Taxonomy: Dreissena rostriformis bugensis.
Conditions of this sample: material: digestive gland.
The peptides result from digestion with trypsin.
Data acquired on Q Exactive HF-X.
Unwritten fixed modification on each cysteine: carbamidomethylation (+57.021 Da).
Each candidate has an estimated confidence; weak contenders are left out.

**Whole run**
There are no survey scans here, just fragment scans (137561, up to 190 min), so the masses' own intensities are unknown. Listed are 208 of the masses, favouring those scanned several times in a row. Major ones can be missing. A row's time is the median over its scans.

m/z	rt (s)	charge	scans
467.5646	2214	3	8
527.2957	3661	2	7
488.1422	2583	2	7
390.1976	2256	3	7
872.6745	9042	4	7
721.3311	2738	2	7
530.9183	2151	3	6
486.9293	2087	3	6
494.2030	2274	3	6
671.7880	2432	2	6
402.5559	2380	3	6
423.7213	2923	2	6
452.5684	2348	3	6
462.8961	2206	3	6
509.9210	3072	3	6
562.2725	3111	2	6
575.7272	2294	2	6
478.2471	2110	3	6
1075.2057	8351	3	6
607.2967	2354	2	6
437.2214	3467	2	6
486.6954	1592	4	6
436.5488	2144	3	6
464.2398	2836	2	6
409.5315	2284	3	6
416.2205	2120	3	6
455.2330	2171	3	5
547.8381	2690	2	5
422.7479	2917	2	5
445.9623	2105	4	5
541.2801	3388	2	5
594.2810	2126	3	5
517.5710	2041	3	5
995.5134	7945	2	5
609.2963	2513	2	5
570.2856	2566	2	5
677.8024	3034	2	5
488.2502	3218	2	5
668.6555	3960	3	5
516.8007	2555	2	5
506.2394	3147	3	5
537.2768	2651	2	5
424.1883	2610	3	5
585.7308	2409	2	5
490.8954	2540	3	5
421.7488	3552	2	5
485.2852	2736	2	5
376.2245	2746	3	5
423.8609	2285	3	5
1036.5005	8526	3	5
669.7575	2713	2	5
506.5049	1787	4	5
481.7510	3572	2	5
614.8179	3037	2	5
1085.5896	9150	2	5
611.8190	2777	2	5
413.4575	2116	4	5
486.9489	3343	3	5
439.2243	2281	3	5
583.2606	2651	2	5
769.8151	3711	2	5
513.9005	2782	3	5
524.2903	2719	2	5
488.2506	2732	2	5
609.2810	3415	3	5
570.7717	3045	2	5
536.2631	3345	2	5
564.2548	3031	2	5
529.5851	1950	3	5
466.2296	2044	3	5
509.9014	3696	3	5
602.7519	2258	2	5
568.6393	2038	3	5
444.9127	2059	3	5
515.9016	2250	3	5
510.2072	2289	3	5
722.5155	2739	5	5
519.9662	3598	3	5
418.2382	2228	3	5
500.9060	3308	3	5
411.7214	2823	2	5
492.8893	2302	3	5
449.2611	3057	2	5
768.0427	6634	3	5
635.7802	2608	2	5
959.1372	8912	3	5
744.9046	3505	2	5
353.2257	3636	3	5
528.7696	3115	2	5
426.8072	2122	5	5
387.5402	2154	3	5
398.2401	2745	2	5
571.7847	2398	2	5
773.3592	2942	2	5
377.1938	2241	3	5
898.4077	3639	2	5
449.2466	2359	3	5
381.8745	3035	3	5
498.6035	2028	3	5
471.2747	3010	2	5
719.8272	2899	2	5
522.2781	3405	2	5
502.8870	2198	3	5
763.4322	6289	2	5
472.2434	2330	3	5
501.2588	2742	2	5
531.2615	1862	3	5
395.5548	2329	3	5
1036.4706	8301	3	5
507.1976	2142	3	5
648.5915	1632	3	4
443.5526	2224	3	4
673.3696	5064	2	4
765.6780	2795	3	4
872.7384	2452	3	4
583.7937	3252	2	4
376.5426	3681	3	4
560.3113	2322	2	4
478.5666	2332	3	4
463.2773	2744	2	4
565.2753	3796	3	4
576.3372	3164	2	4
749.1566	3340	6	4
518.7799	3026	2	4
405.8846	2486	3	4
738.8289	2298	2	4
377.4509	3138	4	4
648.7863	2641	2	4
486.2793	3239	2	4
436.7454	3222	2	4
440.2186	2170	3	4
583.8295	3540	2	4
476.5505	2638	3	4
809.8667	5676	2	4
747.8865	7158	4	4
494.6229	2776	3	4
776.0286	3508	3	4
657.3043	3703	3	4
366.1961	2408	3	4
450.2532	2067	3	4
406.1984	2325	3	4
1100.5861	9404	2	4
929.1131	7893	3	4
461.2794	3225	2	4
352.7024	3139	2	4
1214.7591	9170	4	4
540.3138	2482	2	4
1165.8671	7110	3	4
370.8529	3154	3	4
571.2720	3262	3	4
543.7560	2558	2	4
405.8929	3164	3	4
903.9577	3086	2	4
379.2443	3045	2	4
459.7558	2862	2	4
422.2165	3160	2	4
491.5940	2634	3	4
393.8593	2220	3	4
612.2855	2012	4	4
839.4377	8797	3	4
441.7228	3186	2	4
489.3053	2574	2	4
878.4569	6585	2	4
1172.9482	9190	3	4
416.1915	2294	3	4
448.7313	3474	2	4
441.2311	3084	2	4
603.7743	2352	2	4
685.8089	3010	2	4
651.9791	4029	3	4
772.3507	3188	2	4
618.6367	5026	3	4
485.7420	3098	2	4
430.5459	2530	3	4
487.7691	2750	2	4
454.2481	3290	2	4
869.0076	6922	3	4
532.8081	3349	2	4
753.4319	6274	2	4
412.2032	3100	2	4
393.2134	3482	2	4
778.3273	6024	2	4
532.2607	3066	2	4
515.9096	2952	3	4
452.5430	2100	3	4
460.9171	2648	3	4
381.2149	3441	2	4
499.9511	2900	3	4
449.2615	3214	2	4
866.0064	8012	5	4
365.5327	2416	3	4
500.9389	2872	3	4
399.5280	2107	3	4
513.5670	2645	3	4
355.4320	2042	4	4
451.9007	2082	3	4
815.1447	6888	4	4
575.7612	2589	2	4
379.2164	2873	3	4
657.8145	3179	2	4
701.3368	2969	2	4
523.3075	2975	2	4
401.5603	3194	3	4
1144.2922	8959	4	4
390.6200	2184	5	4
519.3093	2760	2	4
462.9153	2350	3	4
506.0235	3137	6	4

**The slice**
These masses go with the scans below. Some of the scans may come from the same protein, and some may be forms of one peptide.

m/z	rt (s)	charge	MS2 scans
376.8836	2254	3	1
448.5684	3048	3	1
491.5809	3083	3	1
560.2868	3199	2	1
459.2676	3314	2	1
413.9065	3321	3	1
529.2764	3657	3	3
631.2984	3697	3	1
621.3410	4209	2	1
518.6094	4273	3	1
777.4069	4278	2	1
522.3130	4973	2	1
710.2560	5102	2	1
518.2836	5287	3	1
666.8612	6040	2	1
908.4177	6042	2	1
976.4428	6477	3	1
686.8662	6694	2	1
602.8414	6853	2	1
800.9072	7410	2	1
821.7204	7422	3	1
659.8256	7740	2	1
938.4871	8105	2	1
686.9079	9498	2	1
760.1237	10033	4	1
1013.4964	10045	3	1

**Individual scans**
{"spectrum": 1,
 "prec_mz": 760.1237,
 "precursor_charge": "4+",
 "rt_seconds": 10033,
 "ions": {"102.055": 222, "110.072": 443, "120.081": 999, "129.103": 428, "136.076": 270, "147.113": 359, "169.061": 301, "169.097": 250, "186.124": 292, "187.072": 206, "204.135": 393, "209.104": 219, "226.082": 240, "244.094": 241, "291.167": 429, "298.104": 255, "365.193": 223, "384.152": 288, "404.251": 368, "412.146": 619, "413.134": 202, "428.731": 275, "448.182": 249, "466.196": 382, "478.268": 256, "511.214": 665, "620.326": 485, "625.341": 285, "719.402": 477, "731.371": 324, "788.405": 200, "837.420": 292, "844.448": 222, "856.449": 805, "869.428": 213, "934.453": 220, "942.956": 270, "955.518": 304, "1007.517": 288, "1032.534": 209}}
Ranking:
1. EGENVFGVAHIFASFNDTFVHVTDLSGK (high)
Protein: 40S ribosomal protein S14 (DPMN_035459, A0A9D4MAL8, Dreissena polymorpha)
Annotation: 102.06 = a1+; 110.07 = Imm-H; 120.08 = Imm-F; 129.10 = y1-H2O+; 147.11 = y1+; 169.06 = b2-H2O+; 186.12 = y2-H2O+; 187.07 = b2+; 204.14 = y2+; 209.10 = internal AH; 226.08 = internal EN-H2O; 244.09 = internal EN; 291.17 = y3+; 298.10 = b3-H2O+; 365.19 = internal GVAH; 404.25 = y4+; 412.15 = b4-H2O+; 413.13 = b4-NH3+; 428.73 = y8++; 478.27 = y9++; 511.21 = b5-H2O+; 620.33 = y6+; 719.40 = y7+; 856.45 = y8+; 869.43 = y16++; 934.45 = y17-NH3++; 942.96 = y17++; 955.52 = y9+

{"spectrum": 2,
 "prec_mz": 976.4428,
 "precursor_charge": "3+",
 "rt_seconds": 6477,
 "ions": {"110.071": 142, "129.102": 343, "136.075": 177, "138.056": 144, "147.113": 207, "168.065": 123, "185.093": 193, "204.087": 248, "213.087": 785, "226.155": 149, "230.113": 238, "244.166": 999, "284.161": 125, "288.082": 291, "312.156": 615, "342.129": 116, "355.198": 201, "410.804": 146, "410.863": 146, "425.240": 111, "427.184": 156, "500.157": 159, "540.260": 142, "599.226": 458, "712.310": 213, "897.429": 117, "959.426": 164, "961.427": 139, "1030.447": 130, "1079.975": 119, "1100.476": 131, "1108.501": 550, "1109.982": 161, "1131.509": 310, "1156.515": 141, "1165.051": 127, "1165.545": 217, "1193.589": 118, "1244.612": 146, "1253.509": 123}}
Ranking:
1. DGDPDVLGSDYINANHITAEDDNIEPK (high)
Protein: protein-tyrosine-phosphatase (DPMN_168460, A0A9D4IZN8, Dreissena polymorpha)
Annotation: 110.07 = Imm-H; 129.10 = y1-H2O+; 136.08 = Imm-Y; 147.11 = y1+; 185.09 = internal DP-CO; 213.09 = internal DP; 226.16 = y2-H2O+; 244.17 = y2+; 288.08 = b3+; 312.16 = internal PDV; 355.20 = y3-H2O+; 425.24 = internal PDVL; 500.16 = b5+; 599.23 = b6+; 712.31 = b7+; 897.43 = y16++; 959.43 = y8+; 1030.45 = y9+; 1079.98 = y19++; 1108.50 = y20++; 1131.51 = y10+; 1156.52 = y21-NH3++; 1165.05 = y21++; 1165.55 = y21++ 13C; 1244.61 = y11+

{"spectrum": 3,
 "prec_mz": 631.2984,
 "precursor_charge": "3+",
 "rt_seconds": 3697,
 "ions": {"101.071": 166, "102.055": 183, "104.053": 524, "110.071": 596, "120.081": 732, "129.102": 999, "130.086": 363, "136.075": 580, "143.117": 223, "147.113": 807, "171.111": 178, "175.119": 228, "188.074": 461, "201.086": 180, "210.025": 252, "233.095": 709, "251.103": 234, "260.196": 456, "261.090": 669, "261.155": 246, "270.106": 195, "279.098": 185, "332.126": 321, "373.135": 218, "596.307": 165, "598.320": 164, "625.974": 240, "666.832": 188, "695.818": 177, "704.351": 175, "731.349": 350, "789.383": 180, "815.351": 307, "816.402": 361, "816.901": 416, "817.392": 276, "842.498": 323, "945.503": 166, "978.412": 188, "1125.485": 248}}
Ranking:
1. MEAVETMNERPNTEIK (high)
Protein: Peptidyl-prolyl cis-trans isomerase (DPMN_176786, A0A9D4IJJ9, Dreissena polymorpha)
Annotation: 102.06 = Imm-E; 104.05 = Imm-M; 129.10 = y1-H2O+; 130.09 = y1-NH3+; 147.11 = y1+; 233.10 = a2+; 260.20 = y2+; 261.09 = b2+; 332.13 = b3+; 666.83 = y11++; 731.35 = y12++; 816.40 = y14++; 816.90 = y14++ 13C

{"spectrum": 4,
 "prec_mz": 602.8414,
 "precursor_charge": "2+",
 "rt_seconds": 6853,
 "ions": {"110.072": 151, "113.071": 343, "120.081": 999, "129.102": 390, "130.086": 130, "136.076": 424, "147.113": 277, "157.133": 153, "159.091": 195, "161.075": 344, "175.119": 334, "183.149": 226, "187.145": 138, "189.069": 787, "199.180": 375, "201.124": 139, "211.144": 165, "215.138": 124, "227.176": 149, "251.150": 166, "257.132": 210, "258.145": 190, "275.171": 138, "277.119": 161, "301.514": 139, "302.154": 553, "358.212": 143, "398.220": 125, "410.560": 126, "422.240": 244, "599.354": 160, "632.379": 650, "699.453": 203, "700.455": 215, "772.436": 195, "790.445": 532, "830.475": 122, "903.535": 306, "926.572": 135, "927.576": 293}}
Ranking: no peptide assigned

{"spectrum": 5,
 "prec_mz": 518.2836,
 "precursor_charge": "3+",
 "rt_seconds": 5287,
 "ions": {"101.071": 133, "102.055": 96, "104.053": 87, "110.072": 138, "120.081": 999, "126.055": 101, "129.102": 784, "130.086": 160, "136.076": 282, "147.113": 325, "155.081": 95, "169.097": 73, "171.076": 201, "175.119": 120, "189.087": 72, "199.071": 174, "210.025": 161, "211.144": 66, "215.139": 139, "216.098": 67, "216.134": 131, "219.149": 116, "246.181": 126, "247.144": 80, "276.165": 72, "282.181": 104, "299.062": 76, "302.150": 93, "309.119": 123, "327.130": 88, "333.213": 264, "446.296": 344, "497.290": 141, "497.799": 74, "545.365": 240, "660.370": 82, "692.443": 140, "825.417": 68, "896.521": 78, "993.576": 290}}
Ranking:
1. ESQSKPGFFVLSVK (very high)
Protein: protein-tyrosine-phosphatase (DPMN_168460, A0A9D4IZN8, Dreissena polymorpha)
Annotation: 101.07 = Imm-Q; 102.06 = a1+; 120.08 = Imm-F; 129.10 = y1-H2O+; 130.09 = y1-NH3+; 147.11 = y1+; 155.08 = internal PG; 189.09 = a2+; 199.07 = b2-H2O+; 215.14 = y4-NH3++; 216.10 = internal SQ; 216.13 = internal SK; 219.15 = internal FV-CO; 246.18 = y2+; 247.14 = internal FV; 302.15 = internal PGF; 327.13 = b3-H2O+; 333.21 = y3+; 446.30 = y4+; 497.29 = y9++; 545.37 = y5+; 660.37 = y12-NH3++; 896.52 = y8+; 993.58 = y9+

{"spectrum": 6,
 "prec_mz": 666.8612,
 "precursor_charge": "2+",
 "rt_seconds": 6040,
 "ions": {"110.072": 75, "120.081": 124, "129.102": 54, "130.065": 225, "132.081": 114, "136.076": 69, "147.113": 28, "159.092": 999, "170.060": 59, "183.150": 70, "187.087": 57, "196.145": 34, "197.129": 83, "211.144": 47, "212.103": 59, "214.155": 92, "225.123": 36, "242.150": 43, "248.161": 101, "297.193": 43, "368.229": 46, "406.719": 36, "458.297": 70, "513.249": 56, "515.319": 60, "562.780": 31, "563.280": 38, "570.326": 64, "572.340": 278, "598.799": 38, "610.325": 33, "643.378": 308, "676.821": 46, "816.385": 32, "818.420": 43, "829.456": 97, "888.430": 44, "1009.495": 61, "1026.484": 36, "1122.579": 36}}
Ranking:
1. LPLGYDTLVGER (moderate)
Protein: Uncharacterized protein (DPMN_093692, A0A9D4L3S0, Dreissena polymorpha), if the peptide is right
Annotation: 136.08 = Imm-Y; 183.15 = a2+; 211.14 = b2+; 610.33 = y11++; 1009.50 = y9+; 1122.58 = y10+

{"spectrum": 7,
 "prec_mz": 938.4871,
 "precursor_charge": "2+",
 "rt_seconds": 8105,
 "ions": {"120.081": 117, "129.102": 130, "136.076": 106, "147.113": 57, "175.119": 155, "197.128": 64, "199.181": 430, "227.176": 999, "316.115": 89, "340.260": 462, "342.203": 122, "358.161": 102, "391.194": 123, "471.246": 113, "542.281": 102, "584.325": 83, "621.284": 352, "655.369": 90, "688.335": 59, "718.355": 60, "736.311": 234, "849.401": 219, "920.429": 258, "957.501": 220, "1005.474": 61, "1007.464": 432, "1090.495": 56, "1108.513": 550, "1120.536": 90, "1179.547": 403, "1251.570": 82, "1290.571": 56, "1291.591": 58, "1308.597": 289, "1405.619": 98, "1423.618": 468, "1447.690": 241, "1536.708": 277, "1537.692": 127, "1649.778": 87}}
Ranking:
1. ILLLDEATSALDTESER (high)
Protein: Uncharacterized protein (DPMN_093692, A0A9D4L3S0, Dreissena polymorpha)
Annotation: 175.12 = y1+; 199.18 = a2+; 227.18 = b2+; 316.12 = internal DEA; 340.26 = b3+; 342.20 = internal LLD; 358.16 = internal LDE; 391.19 = y3+; 471.25 = internal LLDE; 621.28 = y5+; 736.31 = y6+; 849.40 = y7+; 920.43 = y8+; 1007.46 = y9+; 1090.50 = y10-H2O+; 1108.51 = y10+; 1179.55 = y11+; 1290.57 = y12-H2O+; 1308.60 = y12+; 1405.62 = y13-H2O+; 1423.62 = y13+; 1536.71 = y14+; 1649.78 = y15+

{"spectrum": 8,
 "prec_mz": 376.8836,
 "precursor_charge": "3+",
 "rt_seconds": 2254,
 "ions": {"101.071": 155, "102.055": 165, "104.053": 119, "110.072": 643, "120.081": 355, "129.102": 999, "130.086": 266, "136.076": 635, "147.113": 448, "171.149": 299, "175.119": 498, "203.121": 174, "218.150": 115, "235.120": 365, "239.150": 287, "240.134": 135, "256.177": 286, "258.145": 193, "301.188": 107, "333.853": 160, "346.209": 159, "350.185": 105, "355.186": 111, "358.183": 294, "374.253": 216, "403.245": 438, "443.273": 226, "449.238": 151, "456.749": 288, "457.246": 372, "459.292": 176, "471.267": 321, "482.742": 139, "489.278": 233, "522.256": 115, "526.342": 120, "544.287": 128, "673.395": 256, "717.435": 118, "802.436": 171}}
Ranking:
1. VVQEALDKAR (very high)
Protein: Uncharacterized protein (DPMN_093692, A0A9D4L3S0, Dreissena polymorpha)
Annotation: 101.07 = Imm-Q; 102.06 = Imm-E; 171.15 = a2+; 175.12 = y1+; 374.25 = y3+; 456.75 = y8-H2O++; 457.25 = y8-NH3++; 471.27 = y4-H2O+; 489.28 = y4+; 673.40 = y6+; 802.44 = y7+

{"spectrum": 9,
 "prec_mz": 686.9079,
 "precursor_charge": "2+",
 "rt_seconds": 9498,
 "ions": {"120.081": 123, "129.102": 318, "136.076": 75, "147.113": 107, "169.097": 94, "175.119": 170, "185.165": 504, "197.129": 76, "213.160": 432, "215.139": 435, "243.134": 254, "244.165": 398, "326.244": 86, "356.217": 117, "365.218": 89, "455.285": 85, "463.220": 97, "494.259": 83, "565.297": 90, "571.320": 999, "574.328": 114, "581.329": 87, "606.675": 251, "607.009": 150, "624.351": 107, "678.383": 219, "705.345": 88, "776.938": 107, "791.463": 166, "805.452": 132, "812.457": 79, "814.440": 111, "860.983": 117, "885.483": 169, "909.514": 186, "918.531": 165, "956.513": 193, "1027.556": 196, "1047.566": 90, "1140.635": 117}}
Ranking:
1. LVLELFSDIVPK (very high)
Protein: Peptidyl-prolyl cis-trans isomerase (DPMN_176786, A0A9D4IJJ9, Dreissena polymorpha)
Annotation: 120.08 = Imm-F; 129.10 = y1-H2O+; 147.11 = y1+; 185.17 = a2+; 213.16 = b2+; 244.17 = y2+; 326.24 = b3+; 356.22 = internal LEL; 455.29 = b4+; 463.22 = internal LFSD; 805.45 = y7+; 918.53 = y8+; 1047.57 = y9+
Probable second peptide in the scan: ELPPAVEALLAAAKDPIADR (3+, m/z 687.38): 175.12 = y1+; 243.13 = b2+; 571.32 = y5+; 814.44 = y7+; 885.48 = y8+; 956.51 = y9+; 1027.56 = y10+; 1140.64 = y11+

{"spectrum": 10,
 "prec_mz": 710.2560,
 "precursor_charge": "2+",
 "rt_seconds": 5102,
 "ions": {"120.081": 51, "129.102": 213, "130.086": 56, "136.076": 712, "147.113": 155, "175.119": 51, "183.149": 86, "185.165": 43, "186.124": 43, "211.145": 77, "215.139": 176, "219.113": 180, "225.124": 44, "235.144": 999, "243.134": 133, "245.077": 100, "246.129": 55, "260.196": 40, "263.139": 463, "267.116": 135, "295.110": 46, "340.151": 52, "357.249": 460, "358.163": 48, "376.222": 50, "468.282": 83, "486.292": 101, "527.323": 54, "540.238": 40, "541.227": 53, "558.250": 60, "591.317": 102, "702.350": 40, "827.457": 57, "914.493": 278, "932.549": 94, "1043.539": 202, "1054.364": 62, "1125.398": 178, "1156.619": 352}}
Ranking: unknown

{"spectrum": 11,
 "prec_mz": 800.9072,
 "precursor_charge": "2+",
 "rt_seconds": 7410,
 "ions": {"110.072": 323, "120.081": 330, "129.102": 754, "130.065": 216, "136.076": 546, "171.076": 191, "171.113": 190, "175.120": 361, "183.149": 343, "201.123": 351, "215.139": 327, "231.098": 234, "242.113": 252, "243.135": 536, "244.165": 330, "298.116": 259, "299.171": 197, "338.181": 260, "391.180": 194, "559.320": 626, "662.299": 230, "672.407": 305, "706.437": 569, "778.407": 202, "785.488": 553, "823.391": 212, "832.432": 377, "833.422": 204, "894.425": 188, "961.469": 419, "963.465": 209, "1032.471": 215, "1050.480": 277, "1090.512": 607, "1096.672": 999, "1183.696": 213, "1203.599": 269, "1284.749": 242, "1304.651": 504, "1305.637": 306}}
Ranking: no peptide assigned

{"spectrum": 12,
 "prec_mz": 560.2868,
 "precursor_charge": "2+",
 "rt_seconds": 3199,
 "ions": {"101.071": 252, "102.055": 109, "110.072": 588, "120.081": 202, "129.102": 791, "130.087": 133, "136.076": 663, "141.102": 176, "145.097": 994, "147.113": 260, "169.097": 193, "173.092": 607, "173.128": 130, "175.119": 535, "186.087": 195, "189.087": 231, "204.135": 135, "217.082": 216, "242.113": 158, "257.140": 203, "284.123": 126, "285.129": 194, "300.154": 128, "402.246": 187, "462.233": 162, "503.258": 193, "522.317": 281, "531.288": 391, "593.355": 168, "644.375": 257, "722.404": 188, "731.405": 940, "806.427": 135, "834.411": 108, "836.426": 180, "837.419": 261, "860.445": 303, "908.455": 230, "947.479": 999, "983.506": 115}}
Ranking:
1. TASESIENIR (very high)
Protein: Uncharacterized protein (DPMN_093692, A0A9D4L3S0, Dreissena polymorpha)
Annotation: 102.06 = Imm-E; 145.10 = a2+; 173.09 = b2+; 175.12 = y1+; 189.09 = internal SE-CO; 217.08 = internal SE; 242.11 = b3-H2O+; 402.25 = y3+; 531.29 = y4+; 644.38 = y5+; 731.41 = y6+; 860.45 = y7+; 947.48 = y8+

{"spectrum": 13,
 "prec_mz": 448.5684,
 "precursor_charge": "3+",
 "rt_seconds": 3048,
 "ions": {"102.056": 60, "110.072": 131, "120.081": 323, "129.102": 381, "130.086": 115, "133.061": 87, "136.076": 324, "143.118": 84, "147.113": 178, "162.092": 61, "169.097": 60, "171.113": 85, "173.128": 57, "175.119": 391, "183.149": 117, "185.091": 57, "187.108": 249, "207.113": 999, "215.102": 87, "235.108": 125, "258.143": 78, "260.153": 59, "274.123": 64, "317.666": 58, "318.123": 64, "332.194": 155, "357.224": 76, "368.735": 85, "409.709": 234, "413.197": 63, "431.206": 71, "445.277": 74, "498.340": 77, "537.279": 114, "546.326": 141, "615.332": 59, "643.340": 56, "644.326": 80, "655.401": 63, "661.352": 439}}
Ranking:
1. DVTPIPSDSTRR (very high)
Protein: 40S ribosomal protein S14 (DPMN_035459, A0A9D4MAL8, Dreissena polymorpha)
Annotation: 175.12 = y1+; 187.11 = a2+; 215.10 = b2+; 260.15 = y4++; 317.67 = y5++; 409.71 = y7++

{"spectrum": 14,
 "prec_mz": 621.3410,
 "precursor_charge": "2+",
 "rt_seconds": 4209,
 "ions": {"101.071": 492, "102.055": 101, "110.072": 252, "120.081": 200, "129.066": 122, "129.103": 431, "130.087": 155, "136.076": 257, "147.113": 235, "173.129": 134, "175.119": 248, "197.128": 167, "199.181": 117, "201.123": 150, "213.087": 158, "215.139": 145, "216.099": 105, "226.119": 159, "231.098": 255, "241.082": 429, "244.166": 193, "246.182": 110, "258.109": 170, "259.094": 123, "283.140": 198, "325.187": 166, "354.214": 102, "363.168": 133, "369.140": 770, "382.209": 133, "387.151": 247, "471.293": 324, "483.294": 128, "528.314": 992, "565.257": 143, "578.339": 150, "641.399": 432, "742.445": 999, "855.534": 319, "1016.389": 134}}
Ranking:
1. EEQITLGPQVK (very high)
Protein: 40S ribosomal protein S14 (DPMN_035459, A0A9D4MAL8, Dreissena polymorpha)
Annotation: 101.07 = Imm-Q; 102.06 = a1+; 129.10 = y1-H2O+; 130.09 = y1-NH3+; 147.11 = y1+; 197.13 = internal IT-H2O; 215.14 = internal IT; 226.12 = internal PQ; 231.10 = a2+; 241.08 = b2-H2O+; 246.18 = y2+; 258.11 = internal EQ; 259.09 = b2+; 283.14 = internal GPQ; 325.19 = internal PQV; 369.14 = b3-H2O+; 382.21 = internal GPQV; 387.15 = b3+; 471.29 = y4+; 483.29 = y9-H2O++; 528.31 = y5+; 641.40 = y6+; 742.45 = y7+; 855.53 = y8+

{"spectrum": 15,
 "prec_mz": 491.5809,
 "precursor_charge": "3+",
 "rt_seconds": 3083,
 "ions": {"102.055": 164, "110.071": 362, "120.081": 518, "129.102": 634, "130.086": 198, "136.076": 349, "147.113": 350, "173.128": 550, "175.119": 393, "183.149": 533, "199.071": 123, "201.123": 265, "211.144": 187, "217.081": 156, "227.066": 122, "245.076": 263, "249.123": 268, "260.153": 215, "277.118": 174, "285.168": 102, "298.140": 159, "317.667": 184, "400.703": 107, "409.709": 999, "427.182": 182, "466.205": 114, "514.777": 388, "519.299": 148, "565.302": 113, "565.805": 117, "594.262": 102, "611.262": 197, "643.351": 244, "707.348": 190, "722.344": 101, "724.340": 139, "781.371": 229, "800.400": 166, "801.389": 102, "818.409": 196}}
Compared with scan 13, the neutral mass is about 129.04 Da heavier. Recurring here: scan 13's y1+, y4++, y5++ and y7++.
Ranking:
1. EDVTPIPSDSTRR (very high)
Protein: 40S ribosomal protein S14 (DPMN_035459, A0A9D4MAL8, Dreissena polymorpha)
Annotation: 102.06 = a1+; 175.12 = y1+; 217.08 = a2+; 227.07 = b2-H2O+; 245.08 = b2+; 260.15 = y4++; 317.67 = y5++; 400.70 = y7-H2O++; 409.71 = y7++; 427.18 = b4-H2O+; 514.78 = y9++; 519.30 = y4+; 565.30 = y10++; 565.81 = y10++ 13C; 800.40 = y7-H2O+; 801.39 = y7-NH3+; 818.41 = y7+

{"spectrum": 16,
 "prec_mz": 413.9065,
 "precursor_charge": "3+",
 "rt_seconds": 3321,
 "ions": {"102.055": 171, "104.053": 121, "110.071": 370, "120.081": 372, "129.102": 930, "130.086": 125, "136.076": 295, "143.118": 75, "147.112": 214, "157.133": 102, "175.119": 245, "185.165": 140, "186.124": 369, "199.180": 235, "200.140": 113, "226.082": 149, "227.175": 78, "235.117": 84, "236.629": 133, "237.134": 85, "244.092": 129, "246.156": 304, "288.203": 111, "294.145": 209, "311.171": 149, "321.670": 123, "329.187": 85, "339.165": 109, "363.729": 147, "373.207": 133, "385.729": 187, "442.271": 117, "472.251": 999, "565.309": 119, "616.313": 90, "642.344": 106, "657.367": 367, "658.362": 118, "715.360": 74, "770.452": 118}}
Ranking:
1. ENILLGKPEAR (very high)
Protein: Uncharacterized protein (DPMN_093692, A0A9D4L3S0, Dreissena polymorpha)
Annotation: 102.06 = a1+; 175.12 = y1+; 226.08 = b2-H2O+; 236.63 = y4++; 244.09 = b2+; 246.16 = y2+; 329.19 = y6++; 339.17 = b3-H2O+; 385.73 = y7++; 442.27 = y8++; 472.25 = y4+; 657.37 = y6+; 770.45 = y7+

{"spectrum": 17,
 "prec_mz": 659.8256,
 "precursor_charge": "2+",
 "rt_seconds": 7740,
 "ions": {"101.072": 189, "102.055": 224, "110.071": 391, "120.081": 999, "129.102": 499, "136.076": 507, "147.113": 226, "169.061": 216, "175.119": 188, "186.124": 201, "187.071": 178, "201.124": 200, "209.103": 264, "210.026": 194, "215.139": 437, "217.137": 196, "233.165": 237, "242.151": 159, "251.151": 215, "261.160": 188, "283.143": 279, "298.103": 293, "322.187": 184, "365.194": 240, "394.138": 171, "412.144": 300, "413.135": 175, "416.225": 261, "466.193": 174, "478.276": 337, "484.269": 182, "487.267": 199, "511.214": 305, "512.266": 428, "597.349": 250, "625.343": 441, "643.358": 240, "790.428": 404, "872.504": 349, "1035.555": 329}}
Ranking:
1. EGENVFGVAHIF (high)
Protein: 40S ribosomal protein S14 (DPMN_035459, A0A9D4MAL8, Dreissena polymorpha)
Annotation: 102.06 = a1+; 110.07 = Imm-H; 120.08 = Imm-F; 169.06 = b2-H2O+; 187.07 = b2+; 261.16 = y2-H2O+; 298.10 = b3-H2O+; 322.19 = y6++; 365.19 = internal GVAH; 412.14 = b4-H2O+; 413.14 = b4-NH3+; 416.23 = y3+; 487.27 = y4+; 511.21 = b5-H2O+; 643.36 = y6+; 790.43 = y7+

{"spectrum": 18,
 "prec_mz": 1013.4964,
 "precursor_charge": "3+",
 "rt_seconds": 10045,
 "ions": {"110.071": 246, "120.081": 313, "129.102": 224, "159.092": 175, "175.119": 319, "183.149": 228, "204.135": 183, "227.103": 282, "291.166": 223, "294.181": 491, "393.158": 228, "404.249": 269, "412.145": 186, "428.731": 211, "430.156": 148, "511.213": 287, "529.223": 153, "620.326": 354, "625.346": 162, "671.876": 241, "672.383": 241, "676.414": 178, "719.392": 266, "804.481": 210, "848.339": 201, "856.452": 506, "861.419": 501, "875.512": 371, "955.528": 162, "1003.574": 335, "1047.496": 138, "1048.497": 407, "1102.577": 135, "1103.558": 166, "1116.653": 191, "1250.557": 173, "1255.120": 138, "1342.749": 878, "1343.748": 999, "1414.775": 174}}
Ranking:
1. EGENVFGVAHIFASFNDTFVHVTDLSGK picked at isotope +1 (high)
Protein: 40S ribosomal protein S14 (DPMN_035459, A0A9D4MAL8, Dreissena polymorpha)
Annotation: 110.07 = Imm-H; 120.08 = Imm-F; 129.10 = y1-H2O+; 204.14 = y2+; 291.17 = y3+; 404.25 = y4+; 412.15 = b4-H2O+; 428.73 = y8++; 430.16 = b4+; 511.21 = b5-H2O+; 529.22 = b5+; 620.33 = y6+; 719.39 = y7+; 856.45 = y8+; 955.53 = y9+; 1102.58 = y10+; 1103.56 = y20++; 1255.12 = y23++

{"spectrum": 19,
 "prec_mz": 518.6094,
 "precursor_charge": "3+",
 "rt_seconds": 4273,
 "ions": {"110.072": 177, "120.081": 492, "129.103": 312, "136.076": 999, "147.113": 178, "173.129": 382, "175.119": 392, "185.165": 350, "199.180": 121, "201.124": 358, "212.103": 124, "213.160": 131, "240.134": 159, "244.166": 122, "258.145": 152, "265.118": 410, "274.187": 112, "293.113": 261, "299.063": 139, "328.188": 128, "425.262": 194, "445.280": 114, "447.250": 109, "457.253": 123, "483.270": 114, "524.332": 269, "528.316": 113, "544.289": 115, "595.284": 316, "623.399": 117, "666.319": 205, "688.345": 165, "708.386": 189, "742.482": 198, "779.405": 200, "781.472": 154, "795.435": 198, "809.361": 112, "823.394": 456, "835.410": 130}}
Ranking:
1. NPMVETTGTVVHLR (high)
Protein: protein-tyrosine-phosphatase (DPMN_168460, A0A9D4IZN8, Dreissena polymorpha)
Annotation: 110.07 = Imm-H; 175.12 = y1+; 212.10 = b2+; 425.26 = y3+; 524.33 = y4+; 623.40 = y5+; 781.47 = y7+

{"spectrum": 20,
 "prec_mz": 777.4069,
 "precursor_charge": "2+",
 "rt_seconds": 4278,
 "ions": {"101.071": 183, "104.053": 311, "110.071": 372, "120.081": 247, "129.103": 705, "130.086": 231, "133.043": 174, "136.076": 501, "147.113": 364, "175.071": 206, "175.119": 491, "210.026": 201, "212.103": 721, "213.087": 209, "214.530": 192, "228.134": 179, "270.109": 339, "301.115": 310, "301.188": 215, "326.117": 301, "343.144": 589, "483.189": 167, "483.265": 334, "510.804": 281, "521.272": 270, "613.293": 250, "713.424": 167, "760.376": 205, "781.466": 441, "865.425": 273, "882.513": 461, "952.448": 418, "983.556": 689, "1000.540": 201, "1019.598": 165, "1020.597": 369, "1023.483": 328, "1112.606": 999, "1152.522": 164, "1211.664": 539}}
Same neutral mass as scan 19, at another charge and at about the same time. Recurring here: that scan's b2+, y1+ and y7+.
Ranking:
1. NPMVETTGTVVHLR (very high)
Protein: protein-tyrosine-phosphatase (DPMN_168460, A0A9D4IZN8, Dreissena polymorpha)
Annotation: 104.05 = Imm-M; 110.07 = Imm-H; 175.12 = y1+; 212.10 = b2+; 326.12 = b3-NH3+; 343.14 = b3+; 781.47 = y7+; 882.51 = y8+; 983.56 = y9+; 1112.61 = y10+; 1211.66 = y11+

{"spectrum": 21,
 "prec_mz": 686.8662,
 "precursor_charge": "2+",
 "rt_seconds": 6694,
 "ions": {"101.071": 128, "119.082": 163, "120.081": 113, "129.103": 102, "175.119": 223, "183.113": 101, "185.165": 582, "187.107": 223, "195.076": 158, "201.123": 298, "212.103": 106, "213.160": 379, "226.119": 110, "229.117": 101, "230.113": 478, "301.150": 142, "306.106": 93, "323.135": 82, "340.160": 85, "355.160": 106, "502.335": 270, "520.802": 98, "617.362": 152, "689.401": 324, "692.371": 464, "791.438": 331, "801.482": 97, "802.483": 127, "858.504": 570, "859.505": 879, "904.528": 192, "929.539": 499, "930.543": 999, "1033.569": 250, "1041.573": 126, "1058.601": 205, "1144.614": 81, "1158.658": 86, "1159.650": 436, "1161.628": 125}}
Ranking:
1. NPQELVGFLAER (very high)
Protein: Uncharacterized protein (DPMN_193204, A0A9D3Y6I1, Dreissena polymorpha)
Annotation: 101.07 = Imm-Q; 120.08 = Imm-F; 175.12 = y1+; 195.08 = b2-NH3+; 212.10 = b2+; 323.14 = b3-NH3+; 340.16 = b3+; 355.16 = internal PQE; 692.37 = y6+; 791.44 = y7+; 904.53 = y8+; 1033.57 = y9+; 1144.61 = y10-NH3+; 1161.63 = y10+

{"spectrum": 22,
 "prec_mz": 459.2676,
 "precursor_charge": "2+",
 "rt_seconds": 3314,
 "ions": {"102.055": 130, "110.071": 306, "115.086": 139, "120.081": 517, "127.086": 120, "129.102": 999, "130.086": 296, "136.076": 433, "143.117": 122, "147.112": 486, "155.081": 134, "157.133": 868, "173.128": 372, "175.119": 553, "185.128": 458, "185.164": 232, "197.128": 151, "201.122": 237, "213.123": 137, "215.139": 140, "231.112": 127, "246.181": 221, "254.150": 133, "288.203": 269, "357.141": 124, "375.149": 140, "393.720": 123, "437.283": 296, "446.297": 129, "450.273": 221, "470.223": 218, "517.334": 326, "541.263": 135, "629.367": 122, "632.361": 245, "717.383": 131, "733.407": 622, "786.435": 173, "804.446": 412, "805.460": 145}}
Ranking:
1. LATDASLVK (very high)
Protein: Uncharacterized protein (DPMN_093692, A0A9D4L3S0, Dreissena polymorpha)
Annotation: 129.10 = y1-H2O+; 130.09 = y1-NH3+; 147.11 = y1+; 157.13 = a2+; 173.13 = internal SL-CO; 185.13 = b2+; 201.12 = internal SL; 215.14 = y4-NH3++; 246.18 = y2+; 375.15 = internal TDAS; 393.72 = y8-H2O++; 446.30 = y4+; 517.33 = y5+; 541.26 = b6-H2O+; 632.36 = y6+; 733.41 = y7+; 786.44 = y8-H2O+; 804.45 = y8+

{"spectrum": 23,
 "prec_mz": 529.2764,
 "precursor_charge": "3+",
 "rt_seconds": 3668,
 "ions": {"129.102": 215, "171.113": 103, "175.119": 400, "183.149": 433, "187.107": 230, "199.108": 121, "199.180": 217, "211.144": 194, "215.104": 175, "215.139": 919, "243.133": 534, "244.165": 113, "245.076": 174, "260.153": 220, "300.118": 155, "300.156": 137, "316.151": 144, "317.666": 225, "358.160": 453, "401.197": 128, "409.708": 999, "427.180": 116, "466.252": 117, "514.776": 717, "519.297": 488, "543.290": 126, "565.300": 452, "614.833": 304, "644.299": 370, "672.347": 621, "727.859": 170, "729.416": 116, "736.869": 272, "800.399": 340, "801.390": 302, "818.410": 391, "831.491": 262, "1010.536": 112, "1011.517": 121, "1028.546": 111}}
Compared with scan 15, the neutral mass is about 113.09 Da heavier. Recurring here: scan 15's y1+, y4+, y4++, y5++, y7+, y7++, y9++ and y10++. Shifted by that mass: scan 15's b2+ to 358.16 (b3+ here).
Ranking:
1. IEDVTPIPSDSTRR (very high)
Protein: 40S ribosomal protein S14 (DPMN_035459, A0A9D4MAL8, Dreissena polymorpha)
Annotation: 171.11 = internal TP-CO; 175.12 = y1+; 183.15 = internal PI-CO; 187.11 = internal DV-CO; 199.11 = internal TP; 211.14 = internal PI; 215.10 = internal DV; 215.14 = a2+; 243.13 = b2+; 245.08 = internal ED; 260.15 = y4++; 300.12 = internal PSD; 316.15 = internal DVT; 317.67 = y5++; 358.16 = b3+; 401.20 = y7-NH3++; 409.71 = y7++; 466.25 = y8++; 514.78 = y9++; 519.30 = y4+; 565.30 = y10++; 614.83 = y11++; 644.30 = internal PSDSTR; 672.35 = y12++; 727.86 = y13-H2O++; 736.87 = y13++; 800.40 = y7-H2O+; 801.39 = y7-NH3+; 818.41 = y7+; 1010.54 = y9-H2O+; 1011.52 = y9-NH3+; 1028.55 = y9+

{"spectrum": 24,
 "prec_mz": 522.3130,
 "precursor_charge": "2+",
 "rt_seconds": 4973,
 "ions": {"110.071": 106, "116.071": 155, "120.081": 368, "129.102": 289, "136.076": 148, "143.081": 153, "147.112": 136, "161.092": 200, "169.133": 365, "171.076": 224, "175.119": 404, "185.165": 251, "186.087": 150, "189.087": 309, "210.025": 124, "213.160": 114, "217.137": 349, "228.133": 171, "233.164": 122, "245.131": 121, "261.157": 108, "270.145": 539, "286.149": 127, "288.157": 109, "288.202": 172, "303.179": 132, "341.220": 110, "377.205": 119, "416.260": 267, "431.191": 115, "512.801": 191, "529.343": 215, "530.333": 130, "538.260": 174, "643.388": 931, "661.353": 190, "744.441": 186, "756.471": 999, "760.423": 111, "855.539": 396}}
Ranking:
1. STVINLIQR (very high)
Protein: Uncharacterized protein (DPMN_093692, A0A9D4L3S0, Dreissena polymorpha)
Annotation: 161.09 = a2+; 171.08 = b2-H2O+; 175.12 = y1+; 185.17 = internal VI-CO; 189.09 = b2+; 213.16 = internal VI; 228.13 = internal IN; 270.15 = b3-H2O+; 286.15 = y2-NH3+; 288.16 = b3+; 303.18 = y2+; 341.22 = internal INL; 416.26 = y3+; 529.34 = y4+; 643.39 = y5+; 756.47 = y6+; 855.54 = y7+

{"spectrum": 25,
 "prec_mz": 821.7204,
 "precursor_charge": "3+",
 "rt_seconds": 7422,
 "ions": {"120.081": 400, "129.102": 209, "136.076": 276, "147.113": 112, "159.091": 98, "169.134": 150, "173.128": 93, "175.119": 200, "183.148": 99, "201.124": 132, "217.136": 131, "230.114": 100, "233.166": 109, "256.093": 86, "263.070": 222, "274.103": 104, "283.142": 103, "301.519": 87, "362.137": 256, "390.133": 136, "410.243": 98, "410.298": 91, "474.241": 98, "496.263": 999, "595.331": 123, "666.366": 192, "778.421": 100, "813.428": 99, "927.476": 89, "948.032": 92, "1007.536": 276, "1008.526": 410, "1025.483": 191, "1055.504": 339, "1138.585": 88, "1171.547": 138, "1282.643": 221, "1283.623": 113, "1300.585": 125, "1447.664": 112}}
Ranking:
1. GNGGESIFGPVFEDENFAVPHSR picked at isotope +1 (moderate)
2. GN[+0.9840]GGESIFGPVFEDENFAVPHSR (very low)
Either deamidation, or the instrument picked a heavier isotope.
Protein: Peptidyl-prolyl cis-trans isomerase (DPMN_176786, A0A9D4IJJ9, Dreissena polymorpha)
Annotation for the leading candidate: 120.08 = Imm-F; 175.12 = y1+; 256.09 = internal GES-H2O; 274.10 = internal GES; 496.26 = y4+; 595.33 = y5+; 666.37 = y6+; 813.43 = y7+; 927.48 = y8+; 1171.55 = y10+; 1300.59 = y11+; 1447.66 = y12+

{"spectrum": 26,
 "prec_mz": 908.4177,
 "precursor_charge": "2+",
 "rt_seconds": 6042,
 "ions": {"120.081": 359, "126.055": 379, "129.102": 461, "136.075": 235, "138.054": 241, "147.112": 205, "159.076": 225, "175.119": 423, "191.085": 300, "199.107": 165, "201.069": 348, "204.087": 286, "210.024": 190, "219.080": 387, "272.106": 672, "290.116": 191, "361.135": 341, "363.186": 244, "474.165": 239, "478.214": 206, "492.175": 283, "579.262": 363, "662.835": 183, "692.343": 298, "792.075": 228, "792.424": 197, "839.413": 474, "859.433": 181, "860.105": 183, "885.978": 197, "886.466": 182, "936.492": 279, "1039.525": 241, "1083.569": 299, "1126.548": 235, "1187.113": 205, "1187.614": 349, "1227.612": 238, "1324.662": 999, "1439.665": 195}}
Ranking:
1. MSASDPTSSIFLTDTDK (moderate)
Annotation: 120.08 = Imm-F; 129.10 = y1-H2O+; 147.11 = y1+; 159.08 = internal SA; 191.09 = a2+; 199.11 = internal PT; 201.07 = b2-H2O+; 219.08 = b2+; 272.11 = b3-H2O+; 290.12 = b3+; 361.14 = internal SASD; 363.19 = y3+; 474.17 = b5-H2O+; 478.21 = y4+; 492.18 = b5+; 579.26 = y5+; 662.84 = y12++; 692.34 = y6+; 839.41 = y7+; 1039.53 = y9+; 1126.55 = y10+; 1227.61 = y11+; 1324.66 = y12+

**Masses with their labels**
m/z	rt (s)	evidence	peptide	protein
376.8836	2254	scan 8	VVQEALDKAR	Uncharacterized protein (A0A9D4L3S0)
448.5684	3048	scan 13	DVTPIPSDSTRR	40S ribosomal protein S14 (A0A9D4MAL8)
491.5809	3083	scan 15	EDVTPIPSDSTRR	40S ribosomal protein S14 (A0A9D4MAL8)
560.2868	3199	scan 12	TASESIENIR	Uncharacterized protein (A0A9D4L3S0)
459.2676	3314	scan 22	LATDASLVK	Uncharacterized protein (A0A9D4L3S0)
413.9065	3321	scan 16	ENILLGKPEAR	Uncharacterized protein (A0A9D4L3S0)
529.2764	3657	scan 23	IEDVTPIPSDSTRR	40S ribosomal protein S14 (A0A9D4MAL8)
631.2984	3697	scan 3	MEAVETMNERPNTEIK	Peptidyl-prolyl cis-trans isomerase (A0A9D4IJJ9)
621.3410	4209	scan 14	EEQITLGPQVK	40S ribosomal protein S14 (A0A9D4MAL8)
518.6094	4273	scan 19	NPMVETTGTVVHLR	protein-tyrosine-phosphatase (A0A9D4IZN8)
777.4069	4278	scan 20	NPMVETTGTVVHLR	protein-tyrosine-phosphatase (A0A9D4IZN8)
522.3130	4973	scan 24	STVINLIQR	Uncharacterized protein (A0A9D4L3S0)
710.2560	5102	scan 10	unknown	-
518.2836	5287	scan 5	ESQSKPGFFVLSVK	protein-tyrosine-phosphatase (A0A9D4IZN8)
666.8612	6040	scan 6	LPLGYDTLVGER (uncertain)	Uncharacterized protein (A0A9D4L3S0), if the peptide is right
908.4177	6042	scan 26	MSASDPTSSIFLTDTDK (uncertain)	-
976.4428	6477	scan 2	DGDPDVLGSDYINANHITAEDDNIEPK	protein-tyrosine-phosphatase (A0A9D4IZN8)
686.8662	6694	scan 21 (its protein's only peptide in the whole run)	NPQELVGFLAER	Uncharacterized protein (A0A9D3Y6I1) (rests on one peptide)
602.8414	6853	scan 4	unknown	-
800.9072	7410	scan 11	unknown	-
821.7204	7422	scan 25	GNGGESIFGPVFEDENFAVPHSR picked at isotope +1 (uncertain)	Peptidyl-prolyl cis-trans isomerase (A0A9D4IJJ9)
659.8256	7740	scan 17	EGENVFGVAHIF	40S ribosomal protein S14 (A0A9D4MAL8)
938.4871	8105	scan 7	ILLLDEATSALDTESER	Uncharacterized protein (A0A9D4L3S0)
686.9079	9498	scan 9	LVLELFSDIVPK	Peptidyl-prolyl cis-trans isomerase (A0A9D4IJJ9)
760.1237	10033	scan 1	EGENVFGVAHIFASFNDTFVHVTDLSGK	40S ribosomal protein S14 (A0A9D4MAL8)
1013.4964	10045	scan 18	EGENVFGVAHIFASFNDTFVHVTDLSGK picked at isotope +1	40S ribosomal protein S14 (A0A9D4MAL8)

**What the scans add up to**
- Scans 1, 13, 14, 15, 17, 18 and 23: 6 peptides of 40S ribosomal protein S14 (DPMN_035459, A0A9D4MAL8, Dreissena polymorpha). These scans cover residues 49-87 and 166-179 of its 188 residues.
- Scans 2, 5, 19 and 20: 3 peptides of protein-tyrosine-phosphatase (DPMN_168460, A0A9D4IZN8, Dreissena polymorpha). These scans cover residues 93-106, 146-159 and 244-270 of its 649 residues.
- Scans 3, 9 and 25: 3 peptides of Peptidyl-prolyl cis-trans isomerase (DPMN_176786, A0A9D4IJJ9, Dreissena polymorpha). These scans cover residues 139-150, 199-221 and 269-284 of its 295 residues.
- Scans 7, 8, 12, 16, 22 and 24: 6 peptides of Uncharacterized protein (DPMN_093692, A0A9D4L3S0, Dreissena polymorpha). These scans cover residues 454-462, 506-516, 571-597, 835-843 and 913-922 of its 1229 residues. Scan 6 may belong here too.